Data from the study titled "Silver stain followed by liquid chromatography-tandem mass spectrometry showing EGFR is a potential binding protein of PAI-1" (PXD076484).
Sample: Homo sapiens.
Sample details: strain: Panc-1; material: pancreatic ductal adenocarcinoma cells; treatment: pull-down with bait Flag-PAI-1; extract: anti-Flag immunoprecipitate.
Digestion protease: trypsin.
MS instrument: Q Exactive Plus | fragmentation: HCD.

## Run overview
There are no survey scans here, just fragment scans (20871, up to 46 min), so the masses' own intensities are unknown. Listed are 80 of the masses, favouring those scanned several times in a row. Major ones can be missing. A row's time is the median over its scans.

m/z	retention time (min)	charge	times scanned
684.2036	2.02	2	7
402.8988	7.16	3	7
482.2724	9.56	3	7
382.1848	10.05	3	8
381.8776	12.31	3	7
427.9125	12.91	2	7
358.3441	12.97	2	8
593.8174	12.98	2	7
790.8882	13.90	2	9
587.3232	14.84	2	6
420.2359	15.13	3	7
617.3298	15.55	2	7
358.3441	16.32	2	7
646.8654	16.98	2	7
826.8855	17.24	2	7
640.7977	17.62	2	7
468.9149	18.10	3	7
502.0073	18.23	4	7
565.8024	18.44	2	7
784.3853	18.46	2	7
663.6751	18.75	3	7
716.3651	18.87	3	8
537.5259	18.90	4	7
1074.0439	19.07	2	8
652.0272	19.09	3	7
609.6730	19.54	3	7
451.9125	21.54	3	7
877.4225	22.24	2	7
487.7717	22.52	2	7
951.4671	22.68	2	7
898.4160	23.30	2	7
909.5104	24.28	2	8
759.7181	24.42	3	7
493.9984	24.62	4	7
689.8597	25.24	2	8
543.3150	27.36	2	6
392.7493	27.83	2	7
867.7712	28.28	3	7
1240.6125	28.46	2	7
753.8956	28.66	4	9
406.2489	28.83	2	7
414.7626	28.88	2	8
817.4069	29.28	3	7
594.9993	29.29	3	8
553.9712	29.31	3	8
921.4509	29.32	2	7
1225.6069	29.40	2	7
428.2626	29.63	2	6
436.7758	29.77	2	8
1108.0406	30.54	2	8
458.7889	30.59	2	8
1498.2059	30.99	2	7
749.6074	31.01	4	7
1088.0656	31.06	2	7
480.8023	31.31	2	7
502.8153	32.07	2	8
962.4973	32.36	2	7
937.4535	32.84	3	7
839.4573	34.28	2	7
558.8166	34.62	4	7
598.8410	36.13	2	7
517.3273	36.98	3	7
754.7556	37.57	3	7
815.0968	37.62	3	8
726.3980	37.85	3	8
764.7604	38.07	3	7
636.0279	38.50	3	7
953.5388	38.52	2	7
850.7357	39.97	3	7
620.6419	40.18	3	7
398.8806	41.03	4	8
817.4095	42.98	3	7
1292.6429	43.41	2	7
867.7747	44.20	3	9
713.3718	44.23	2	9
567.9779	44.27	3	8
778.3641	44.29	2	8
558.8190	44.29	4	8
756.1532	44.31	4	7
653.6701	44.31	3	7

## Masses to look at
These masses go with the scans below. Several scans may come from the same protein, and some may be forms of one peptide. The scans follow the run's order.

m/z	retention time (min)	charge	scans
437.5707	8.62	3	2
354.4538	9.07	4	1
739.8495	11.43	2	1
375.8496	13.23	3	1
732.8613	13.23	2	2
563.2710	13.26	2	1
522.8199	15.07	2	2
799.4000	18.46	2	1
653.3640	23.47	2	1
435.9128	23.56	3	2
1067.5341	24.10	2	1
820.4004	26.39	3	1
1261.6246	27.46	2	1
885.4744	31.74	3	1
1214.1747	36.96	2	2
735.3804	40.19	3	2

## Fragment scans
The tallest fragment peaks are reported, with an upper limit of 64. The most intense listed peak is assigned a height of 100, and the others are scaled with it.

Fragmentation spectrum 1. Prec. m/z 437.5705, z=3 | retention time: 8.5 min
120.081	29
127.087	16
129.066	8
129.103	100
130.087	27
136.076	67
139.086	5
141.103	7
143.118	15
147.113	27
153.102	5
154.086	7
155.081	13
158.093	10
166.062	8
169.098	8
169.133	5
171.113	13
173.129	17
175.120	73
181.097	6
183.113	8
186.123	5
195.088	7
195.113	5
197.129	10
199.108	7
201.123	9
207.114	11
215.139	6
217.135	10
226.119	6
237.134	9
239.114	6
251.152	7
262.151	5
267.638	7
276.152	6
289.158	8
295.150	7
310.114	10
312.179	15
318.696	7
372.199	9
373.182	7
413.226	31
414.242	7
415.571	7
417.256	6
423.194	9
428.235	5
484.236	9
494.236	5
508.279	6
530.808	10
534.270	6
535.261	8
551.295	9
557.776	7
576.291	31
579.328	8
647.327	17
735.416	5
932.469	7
Peak assignments: 175.120 y1, 136.076 imm Y, 576.291 y4, 413.226 y3, 647.327 y5, 312.179 y2, 207.114 y3²⁺, 158.093 y1-NH3, 310.114 int HGD, 551.295 b5, 372.199 y6-NH3²⁺, 535.261 y9²⁺, 267.638 b5-NH3²⁺, 932.469 y8, 295.150 y2-NH3, 276.152 b5²⁺, 534.270 b5-NH3, 735.416 b7
Best candidate: KLHGDLAYTHR 99%

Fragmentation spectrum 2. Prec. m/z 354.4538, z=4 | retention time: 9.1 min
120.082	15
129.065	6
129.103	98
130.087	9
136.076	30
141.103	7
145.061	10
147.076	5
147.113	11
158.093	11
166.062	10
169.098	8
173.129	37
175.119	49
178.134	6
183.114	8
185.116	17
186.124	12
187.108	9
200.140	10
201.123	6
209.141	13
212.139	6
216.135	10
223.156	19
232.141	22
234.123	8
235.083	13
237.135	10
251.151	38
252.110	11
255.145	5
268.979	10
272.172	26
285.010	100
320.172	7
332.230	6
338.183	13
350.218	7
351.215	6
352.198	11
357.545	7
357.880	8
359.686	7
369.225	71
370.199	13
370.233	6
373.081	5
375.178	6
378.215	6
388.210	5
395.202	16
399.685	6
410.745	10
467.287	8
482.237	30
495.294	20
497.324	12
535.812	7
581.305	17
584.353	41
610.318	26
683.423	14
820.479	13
Peak assignments: 369.225 y3, 175.119 y1, 584.353 y5, 482.237 b5, 272.172 y2, 185.116 y3²⁺, 683.423 y6, 338.183 int SLH, 820.479 y7, 497.324 y4, 352.198 y3-NH3, 158.093 y1-NH3, 145.061 b2, 410.745 y7²⁺, 357.880 y9³⁺ isotope, 467.287 y8²⁺, 535.812 y9²⁺, 357.545 y9³⁺, 320.172 int SLH-H2O, 350.218 int LHV, 351.215 y3-H2O, 388.210 int HLH, 255.145 y2-NH3
Best candidate: GSSLHLHVSKPPR 99%

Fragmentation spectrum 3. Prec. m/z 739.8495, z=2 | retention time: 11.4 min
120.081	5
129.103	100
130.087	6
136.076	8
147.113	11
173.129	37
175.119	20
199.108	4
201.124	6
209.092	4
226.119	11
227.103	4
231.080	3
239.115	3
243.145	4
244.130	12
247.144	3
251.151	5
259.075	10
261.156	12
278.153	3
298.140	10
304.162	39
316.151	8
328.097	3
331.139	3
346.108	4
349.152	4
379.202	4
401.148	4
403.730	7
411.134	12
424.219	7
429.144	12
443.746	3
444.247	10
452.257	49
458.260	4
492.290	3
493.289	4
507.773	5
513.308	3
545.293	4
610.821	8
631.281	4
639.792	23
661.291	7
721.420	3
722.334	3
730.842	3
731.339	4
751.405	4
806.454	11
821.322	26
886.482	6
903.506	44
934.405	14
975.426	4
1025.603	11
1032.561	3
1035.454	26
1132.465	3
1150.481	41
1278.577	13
Peak assignments: 1150.481 y9, 304.162 y2, 173.129 a2, 821.322 y6, 1035.454 y8, 639.792 y10²⁺, 175.119 y1, 934.405 y7, 1278.577 y10, 444.247 b4, 661.291 y5, 201.124 b2, 545.293 b5, 458.260 int IKDT, 731.339 p-NH3²⁺, 631.281 y10-NH3²⁺, 1132.465 y9-H2O, 730.842 p-H2O²⁺
Best candidate: SIKDTIC[Carbamidomethyl]NQDER 99%

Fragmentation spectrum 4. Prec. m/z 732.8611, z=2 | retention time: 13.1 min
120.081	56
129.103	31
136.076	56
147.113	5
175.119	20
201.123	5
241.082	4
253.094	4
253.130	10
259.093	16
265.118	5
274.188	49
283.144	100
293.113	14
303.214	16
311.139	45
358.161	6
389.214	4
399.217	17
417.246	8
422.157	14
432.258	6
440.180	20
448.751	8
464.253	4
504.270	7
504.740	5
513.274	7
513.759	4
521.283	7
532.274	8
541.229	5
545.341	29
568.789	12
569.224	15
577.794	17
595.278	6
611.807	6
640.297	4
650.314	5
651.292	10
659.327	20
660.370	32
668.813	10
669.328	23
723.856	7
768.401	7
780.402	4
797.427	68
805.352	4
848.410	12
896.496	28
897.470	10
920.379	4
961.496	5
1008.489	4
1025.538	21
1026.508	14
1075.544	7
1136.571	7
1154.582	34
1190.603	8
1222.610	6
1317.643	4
Peak assignments: 283.144 a2, 797.427 y6, 120.081 imm F, 136.076 imm Y, 311.139 b2, 1154.582 y9, 660.370 y5, 129.103 y1-H2O, 545.341 y4, 896.496 y7, 1025.538 y8, 440.180 b3, 659.327 y10²⁺, 399.217 y6²⁺, 577.794 y9²⁺, 303.214 y2, 259.093 int EE, 569.224 b4, 293.113 int YE, 422.157 int YEE, 568.789 y9-H2O²⁺, 651.292 b10-NH3²⁺, 448.751 y7²⁺, 513.274 y8²⁺, 723.856 p-H2O²⁺, 504.270 y8-H2O²⁺, 1136.571 y9-H2O, 358.161 int EEV, 432.258 y3, 265.118 int YE-CO, 147.113 y1, 541.229 a4, 241.082 int EE-H2O, 253.094 int HD, 920.379 b7, 1317.643 y10, 780.402 y6-NH3, 805.352 b6
Best candidate: FYEEVHDLERK 99%

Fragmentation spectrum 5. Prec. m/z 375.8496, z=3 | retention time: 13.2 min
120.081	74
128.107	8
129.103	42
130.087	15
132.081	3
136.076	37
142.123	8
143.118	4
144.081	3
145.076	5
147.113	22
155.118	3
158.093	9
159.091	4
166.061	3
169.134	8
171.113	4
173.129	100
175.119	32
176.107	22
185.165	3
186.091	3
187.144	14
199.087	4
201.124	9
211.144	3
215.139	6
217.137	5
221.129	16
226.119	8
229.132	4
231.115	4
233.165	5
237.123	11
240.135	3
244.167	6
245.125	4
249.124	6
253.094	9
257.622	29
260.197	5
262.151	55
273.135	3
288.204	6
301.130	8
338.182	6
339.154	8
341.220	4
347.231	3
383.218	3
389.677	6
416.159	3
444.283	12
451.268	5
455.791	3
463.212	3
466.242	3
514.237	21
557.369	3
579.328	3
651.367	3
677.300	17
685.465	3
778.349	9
Peak assignments: 173.129 a2, 120.081 imm F, 262.151 y2, 136.076 imm Y, 175.119 y1, 257.622 y4²⁺, 514.237 y4, 677.300 y5, 221.129 int FT-CO, 778.349 y6, 201.124 b2, 253.094 int HD, 158.093 y1-NH3, 301.130 int YH, 339.154 y5²⁺, 389.677 y6²⁺, 249.124 int FT, 245.125 y2-NH3, 231.115 int FT-H2O, 416.159 int YHD, 463.212 y7²⁺, 273.135 int YH-CO
Best candidate: SLFTYHDSR 99%

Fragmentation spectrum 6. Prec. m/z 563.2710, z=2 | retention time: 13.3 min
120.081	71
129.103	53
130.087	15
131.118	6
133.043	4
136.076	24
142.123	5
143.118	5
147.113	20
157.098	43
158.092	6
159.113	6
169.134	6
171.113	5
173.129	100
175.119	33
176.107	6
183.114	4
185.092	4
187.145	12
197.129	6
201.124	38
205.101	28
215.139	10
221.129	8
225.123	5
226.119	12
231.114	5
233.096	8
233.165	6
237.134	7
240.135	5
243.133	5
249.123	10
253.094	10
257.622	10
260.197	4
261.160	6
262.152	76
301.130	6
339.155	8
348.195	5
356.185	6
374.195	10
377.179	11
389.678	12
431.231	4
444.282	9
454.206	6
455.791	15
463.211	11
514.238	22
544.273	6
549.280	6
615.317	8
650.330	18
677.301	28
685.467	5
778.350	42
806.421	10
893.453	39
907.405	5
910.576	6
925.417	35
Same neutral mass as scan 5, at another charge and at about the same time. Shared peaks include scan 5's y2, y4, y4²⁺, y5, y5²⁺, y6, y6²⁺ and y7²⁺.
Peak assignments: 173.129 a2, 262.152 y2, 120.081 imm F, 778.350 y6, 201.124 b2, 925.417 y7, 175.119 y1, 677.301 y5, 136.076 imm Y, 514.238 y4, 389.678 y6²⁺, 377.179 y3, 463.211 y7²⁺, 257.622 y4²⁺, 253.094 int HD, 249.123 int FT, 339.155 y5²⁺, 221.129 int FT-CO, 233.165 int LF-CO, 454.206 y7-H2O²⁺, 158.092 y1-NH3, 261.160 int LF, 301.130 int YH, 231.114 int FT-H2O, 348.195 b3, 907.405 y7-H2O, 183.114 b2-H2O, 431.231 b4-H2O
Best candidate: SLFTYHDSR 99%

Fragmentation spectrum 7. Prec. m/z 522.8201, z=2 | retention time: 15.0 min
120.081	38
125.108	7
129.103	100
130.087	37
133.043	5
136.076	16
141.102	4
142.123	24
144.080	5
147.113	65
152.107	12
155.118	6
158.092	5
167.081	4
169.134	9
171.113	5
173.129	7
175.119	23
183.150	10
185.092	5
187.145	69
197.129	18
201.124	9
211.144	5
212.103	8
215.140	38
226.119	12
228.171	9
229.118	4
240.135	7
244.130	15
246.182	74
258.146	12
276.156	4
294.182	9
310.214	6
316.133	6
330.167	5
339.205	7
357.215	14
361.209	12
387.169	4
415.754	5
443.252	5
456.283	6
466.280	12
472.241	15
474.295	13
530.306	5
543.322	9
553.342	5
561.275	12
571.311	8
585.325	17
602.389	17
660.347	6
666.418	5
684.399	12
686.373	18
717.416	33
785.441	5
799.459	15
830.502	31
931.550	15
Peak assignments: 129.103 y1-H2O, 246.182 y2, 187.145 a2, 147.113 y1, 215.140 b2, 130.087 y1-NH3, 717.416 y6, 830.502 y7, 197.129 b2-H2O, 602.389 y5, 931.550 y8, 799.459 b7, 472.241 int DKLD, 244.130 int DK, 357.215 int LDK, 474.295 y4, 361.209 y3, 466.280 y8²⁺, 228.171 y2-H2O, 201.124 int LD-CO, 310.214 b3-H2O, 456.283 y4-H2O, 553.342 b5-H2O, 666.418 b6-H2O, 443.252 b4, 330.167 int TLD, 415.754 y7²⁺, 229.118 int LD
Best candidate: LTLDKLDVK 99%

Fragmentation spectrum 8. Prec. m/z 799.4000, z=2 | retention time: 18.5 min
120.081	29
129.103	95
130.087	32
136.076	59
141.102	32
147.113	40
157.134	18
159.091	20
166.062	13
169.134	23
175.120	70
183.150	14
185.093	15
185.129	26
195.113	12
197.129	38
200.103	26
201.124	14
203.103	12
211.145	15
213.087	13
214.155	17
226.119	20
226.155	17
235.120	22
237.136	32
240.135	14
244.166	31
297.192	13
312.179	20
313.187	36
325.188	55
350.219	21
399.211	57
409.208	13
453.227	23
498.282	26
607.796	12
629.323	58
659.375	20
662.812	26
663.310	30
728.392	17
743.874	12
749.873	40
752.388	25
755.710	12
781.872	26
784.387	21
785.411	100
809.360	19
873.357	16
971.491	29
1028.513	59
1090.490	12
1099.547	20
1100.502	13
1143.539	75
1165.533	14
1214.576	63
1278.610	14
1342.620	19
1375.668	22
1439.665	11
Peak assignments: 785.411 y7, 175.120 y1, 1028.513 y9, 629.323 y5, 399.211 y3, 313.187 b3, 971.491 y8, 185.129 b2, 498.282 y4, 159.091 imm W, 312.179 y2, 157.134 a2, 728.392 y6
Best candidate: LAQE[Methyl]NGWGVMVSHR 90%

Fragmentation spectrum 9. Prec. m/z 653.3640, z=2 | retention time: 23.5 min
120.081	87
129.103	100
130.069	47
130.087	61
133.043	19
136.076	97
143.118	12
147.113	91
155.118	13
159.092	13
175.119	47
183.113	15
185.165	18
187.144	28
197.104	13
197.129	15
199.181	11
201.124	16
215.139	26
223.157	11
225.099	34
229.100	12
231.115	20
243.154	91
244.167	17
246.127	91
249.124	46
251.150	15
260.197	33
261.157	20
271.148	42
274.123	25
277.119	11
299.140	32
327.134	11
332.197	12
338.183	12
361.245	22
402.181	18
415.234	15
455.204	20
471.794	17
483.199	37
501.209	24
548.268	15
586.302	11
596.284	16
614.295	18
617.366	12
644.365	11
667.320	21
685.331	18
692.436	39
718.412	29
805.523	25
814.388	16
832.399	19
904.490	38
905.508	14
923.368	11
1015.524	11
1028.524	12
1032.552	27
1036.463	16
Peak assignments: 129.103 y1-H2O, 147.113 y1, 120.081 imm F, 130.087 y1-NH3, 249.124 a2, 692.436 y6, 483.199 b4-H2O, 260.197 y2, 805.523 y7, 501.209 b4, 361.245 y3, 667.320 b6-H2O, 832.399 b7, 685.331 b6, 614.295 b5, 471.794 y8²⁺, 814.388 b7-H2O, 596.284 b5-H2O, 1028.524 b9-H2O, 338.183 int SHI, 332.197 int IAF, 586.302 a5, 644.365 p-H2O²⁺, 277.119 b2
Best candidate: EFSHIAFLTIK 99%

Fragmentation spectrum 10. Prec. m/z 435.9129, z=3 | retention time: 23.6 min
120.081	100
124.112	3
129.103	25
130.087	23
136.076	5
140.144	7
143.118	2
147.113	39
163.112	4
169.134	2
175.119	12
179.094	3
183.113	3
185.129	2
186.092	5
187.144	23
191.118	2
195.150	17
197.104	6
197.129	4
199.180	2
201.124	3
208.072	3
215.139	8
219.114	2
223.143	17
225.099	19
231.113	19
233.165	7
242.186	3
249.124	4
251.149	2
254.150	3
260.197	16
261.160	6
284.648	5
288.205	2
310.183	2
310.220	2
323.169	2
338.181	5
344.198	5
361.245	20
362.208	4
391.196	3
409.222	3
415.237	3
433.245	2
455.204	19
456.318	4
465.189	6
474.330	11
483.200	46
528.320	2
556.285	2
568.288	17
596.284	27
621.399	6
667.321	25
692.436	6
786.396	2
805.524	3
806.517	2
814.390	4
Same neutral mass as scan 9, in a different charge state and at about the same time. The peaks in common include that scan's y1, y2, y3, y6 and y7.
Peak assignments: 120.081 imm F, 483.200 b4-H2O, 147.113 y1, 596.284 b5-H2O, 129.103 y1-H2O, 667.321 b6-H2O, 130.087 y1-NH3, 187.144 int LT-CO, 361.245 y3, 225.099 int SH, 260.197 y2, 474.330 y4, 215.139 int LT, 233.165 int FL-CO, 621.399 y5, 692.436 y6, 261.160 int FL, 197.104 int SH-CO, 344.198 int FLT-H2O, 338.181 int SHI, 456.318 y4-H2O, 197.129 int LT-H2O, 249.124 a2, 814.390 b7-H2O, 362.208 int FLT, 805.524 y7, 242.186 y2-H2O, 409.222 int SHIA, 433.245 int AFLT, 219.114 int AF, 251.149 int HI, 191.118 int AF-CO, 185.129 int IA
Best candidate: EFSHIAFLTIK 99%

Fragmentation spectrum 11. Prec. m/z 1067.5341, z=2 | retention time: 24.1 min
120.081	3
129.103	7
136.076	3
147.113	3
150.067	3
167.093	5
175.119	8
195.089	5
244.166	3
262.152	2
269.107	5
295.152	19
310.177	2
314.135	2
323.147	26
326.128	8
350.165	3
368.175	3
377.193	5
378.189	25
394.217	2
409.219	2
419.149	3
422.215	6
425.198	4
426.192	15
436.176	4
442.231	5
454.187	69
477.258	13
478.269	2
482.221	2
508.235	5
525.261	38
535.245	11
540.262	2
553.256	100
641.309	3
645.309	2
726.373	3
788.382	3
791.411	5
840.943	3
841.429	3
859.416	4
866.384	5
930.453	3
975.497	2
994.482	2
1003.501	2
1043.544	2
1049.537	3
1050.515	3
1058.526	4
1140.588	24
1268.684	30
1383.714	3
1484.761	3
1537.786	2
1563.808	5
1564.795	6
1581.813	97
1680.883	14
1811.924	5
Peak assignments: 553.256 b6, 1581.813 y14, 454.187 b5, 525.261 a6, 1268.684 y11, 323.147 b4, 1140.588 y10, 295.152 a4, 426.192 a5, 1680.883 y15, 535.245 b6-H2O, 326.128 int GHM, 175.119 y1, 1564.795 y14-NH3, 1811.924 y16, 442.231 int PTDK, 866.384 b9, 269.107 int HM, 167.093 int GH-CO, 791.411 y14²⁺, 1563.808 y14-H2O, 195.089 int GH, 436.176 b5-H2O, 1058.526 p-H2O²⁺, 859.416 y7, 425.198 int GHMV, 368.175 int HMV, 1484.761 y13, 1383.714 y12, 930.453 y8, 788.382 y6, 840.943 y15²⁺, 120.081 imm F, 641.309 y5, 314.135 int PTD, 540.262 y4, 994.482 b10, 262.152 y2, 409.219 y3, 1043.544 y9, 1003.501 y18²⁺
Best candidate: GAGHMVPTDKPLAAFTMFSR 99%

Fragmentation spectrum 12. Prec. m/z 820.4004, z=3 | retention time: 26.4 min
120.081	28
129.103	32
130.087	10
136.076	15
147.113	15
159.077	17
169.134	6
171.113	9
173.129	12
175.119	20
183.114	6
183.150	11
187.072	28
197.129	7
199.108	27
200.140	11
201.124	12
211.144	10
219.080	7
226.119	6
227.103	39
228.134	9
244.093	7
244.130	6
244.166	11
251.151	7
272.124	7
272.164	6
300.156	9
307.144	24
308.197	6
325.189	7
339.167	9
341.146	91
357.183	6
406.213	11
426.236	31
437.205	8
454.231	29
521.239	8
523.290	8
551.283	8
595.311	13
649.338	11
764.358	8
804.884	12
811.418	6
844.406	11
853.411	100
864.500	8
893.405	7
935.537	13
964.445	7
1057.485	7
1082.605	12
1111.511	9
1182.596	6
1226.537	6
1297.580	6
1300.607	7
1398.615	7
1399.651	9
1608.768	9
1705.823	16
Peak assignments: none
Best candidate: no peptide assigned

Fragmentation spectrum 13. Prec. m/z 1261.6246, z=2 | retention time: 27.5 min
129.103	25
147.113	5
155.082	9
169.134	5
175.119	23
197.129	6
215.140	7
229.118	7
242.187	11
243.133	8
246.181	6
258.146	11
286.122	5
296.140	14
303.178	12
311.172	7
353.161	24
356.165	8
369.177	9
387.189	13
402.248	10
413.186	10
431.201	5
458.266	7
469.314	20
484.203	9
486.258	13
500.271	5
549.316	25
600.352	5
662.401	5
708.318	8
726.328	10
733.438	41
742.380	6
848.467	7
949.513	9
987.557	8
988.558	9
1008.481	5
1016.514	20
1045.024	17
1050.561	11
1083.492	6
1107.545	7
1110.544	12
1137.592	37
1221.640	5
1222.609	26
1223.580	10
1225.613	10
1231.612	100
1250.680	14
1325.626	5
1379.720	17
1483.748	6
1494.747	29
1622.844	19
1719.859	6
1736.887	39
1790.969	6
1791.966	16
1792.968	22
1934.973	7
Peak assignments: none
Best candidate: unidentified

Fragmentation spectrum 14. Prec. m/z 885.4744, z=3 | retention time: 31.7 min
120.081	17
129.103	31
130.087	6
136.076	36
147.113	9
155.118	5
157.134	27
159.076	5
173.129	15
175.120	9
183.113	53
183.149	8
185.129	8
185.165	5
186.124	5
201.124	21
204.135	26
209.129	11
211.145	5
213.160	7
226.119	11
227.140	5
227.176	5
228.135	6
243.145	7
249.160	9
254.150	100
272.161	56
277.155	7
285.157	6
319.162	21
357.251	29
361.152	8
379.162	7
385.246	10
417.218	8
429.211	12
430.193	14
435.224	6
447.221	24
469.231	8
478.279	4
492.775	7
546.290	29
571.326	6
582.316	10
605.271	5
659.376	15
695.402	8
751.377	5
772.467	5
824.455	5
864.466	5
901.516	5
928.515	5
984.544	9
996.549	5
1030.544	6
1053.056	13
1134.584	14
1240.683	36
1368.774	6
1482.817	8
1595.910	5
Peak assignments: 120.081 imm F, 175.120 y1, 984.544 y8, 492.775 y8²⁺, 285.157 b3, 996.549 b9
Best candidate: NGLLVIRDDPEGLEFPWGPKPFR picked at isotope +2 40%

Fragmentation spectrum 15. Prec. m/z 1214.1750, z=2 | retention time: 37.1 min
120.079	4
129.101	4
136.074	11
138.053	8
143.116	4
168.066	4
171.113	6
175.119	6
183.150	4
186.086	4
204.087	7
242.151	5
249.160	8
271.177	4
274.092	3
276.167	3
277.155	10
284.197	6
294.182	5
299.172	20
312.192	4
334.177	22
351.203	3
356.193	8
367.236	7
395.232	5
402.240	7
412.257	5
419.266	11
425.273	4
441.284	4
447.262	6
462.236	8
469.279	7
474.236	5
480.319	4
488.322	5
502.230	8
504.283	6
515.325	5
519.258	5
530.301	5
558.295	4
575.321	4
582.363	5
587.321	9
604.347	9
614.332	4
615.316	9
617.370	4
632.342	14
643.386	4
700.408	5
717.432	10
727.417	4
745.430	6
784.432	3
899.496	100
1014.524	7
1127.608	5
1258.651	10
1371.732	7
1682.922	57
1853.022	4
Peak assignments: 899.496 y8, 1682.922 y15, 334.177 b3, 299.172 int GIQ, 632.342 b6, 136.074 imm Y, 419.266 a4, 1258.651 y11, 277.155 b2, 717.432 a7, 615.316 b6-NH3, 604.347 a6, 462.236 int YGIQ, 249.160 a2, 356.193 int GIQG, 1371.732 y12, 1014.524 y9, 745.430 b7, 171.113 int GI, 175.119 y1, 447.262 b4, 242.151 int IQ, 294.182 int IPT-H2O, 1127.608 y10, 488.322 y4, 412.257 int IQGI, 1853.022 y17, 727.417 b7-H2O, 558.295 b5-NH3, 614.332 b6-H2O, 312.192 int IPT, 186.086 int QG, 575.321 b5, 784.432 y7-H2O, 276.167 y2
Best candidate: LYGIQGIPTLIMLDPQGEVITR 99%

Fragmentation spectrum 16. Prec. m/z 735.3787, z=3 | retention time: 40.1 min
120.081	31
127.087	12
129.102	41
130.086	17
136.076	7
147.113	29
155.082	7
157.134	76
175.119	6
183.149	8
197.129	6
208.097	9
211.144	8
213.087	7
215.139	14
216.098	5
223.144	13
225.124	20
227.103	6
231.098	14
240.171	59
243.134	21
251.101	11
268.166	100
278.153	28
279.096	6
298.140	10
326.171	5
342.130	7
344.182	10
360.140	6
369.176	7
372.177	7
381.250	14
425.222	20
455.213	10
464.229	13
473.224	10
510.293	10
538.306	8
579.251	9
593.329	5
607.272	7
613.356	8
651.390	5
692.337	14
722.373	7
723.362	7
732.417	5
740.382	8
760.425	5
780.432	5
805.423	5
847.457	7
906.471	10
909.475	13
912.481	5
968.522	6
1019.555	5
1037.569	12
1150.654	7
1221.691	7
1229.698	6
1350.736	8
Peak assignments: 692.337 y6, 464.229 y4, 251.101 a2, 906.471 y8, 579.251 y5, 136.076 imm Y, 847.457 y16-NH3²⁺, 607.272 b5, 175.119 y1, 1229.698 y11, 279.096 b2, 805.423 y7, 1019.555 y9
Best candidate: DYTNLPEAAPLLTILDMSAR 90%

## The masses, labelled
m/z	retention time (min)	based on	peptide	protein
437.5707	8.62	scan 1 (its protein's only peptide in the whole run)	KLHGDLAYTHR	SNX15 (rests on one peptide)
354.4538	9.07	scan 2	GSSLHLHVSKPPR	NCLN
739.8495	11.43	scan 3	SIKDTIC[Carbamidomethyl]NQDER	CORO1C
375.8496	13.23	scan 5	SLFTYHDSR	SEPTIN10
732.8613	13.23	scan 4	FYEEVHDLERK	NAP1L4 (or a close relative)
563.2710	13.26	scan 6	SLFTYHDSR	SEPTIN10
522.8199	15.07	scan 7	LTLDKLDVK	PGK1
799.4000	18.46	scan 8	LAQE[Methyl]NGWGVMVSHR	ENO2
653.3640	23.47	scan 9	EFSHIAFLTIK	CTSA
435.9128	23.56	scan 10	EFSHIAFLTIK	CTSA
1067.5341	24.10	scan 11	GAGHMVPTDKPLAAFTMFSR	CTSA
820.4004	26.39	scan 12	no label	-
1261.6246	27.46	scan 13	no label	-
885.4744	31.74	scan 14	NGLLVIRDDPEGLEFPWGPKPFR picked at isotope +2 (only a guess)	NXN, if the peptide is right
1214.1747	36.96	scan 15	LYGIQGIPTLIMLDPQGEVITR	NXN
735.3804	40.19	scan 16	DYTNLPEAAPLLTILDMSAR	NXN

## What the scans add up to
- Scans 9, 10 and 11: 2 peptides of Lysosomal protective protein (CTSA, P10619). These scans cover residues 443-473 of its 480 residues.
- Scans 15 and 16: 2 peptides of Nucleoredoxin (NXN, Q6DKJ4). These scans cover residues 269-290 and 384-403 of its 435 residues. Scan 14 may belong here too.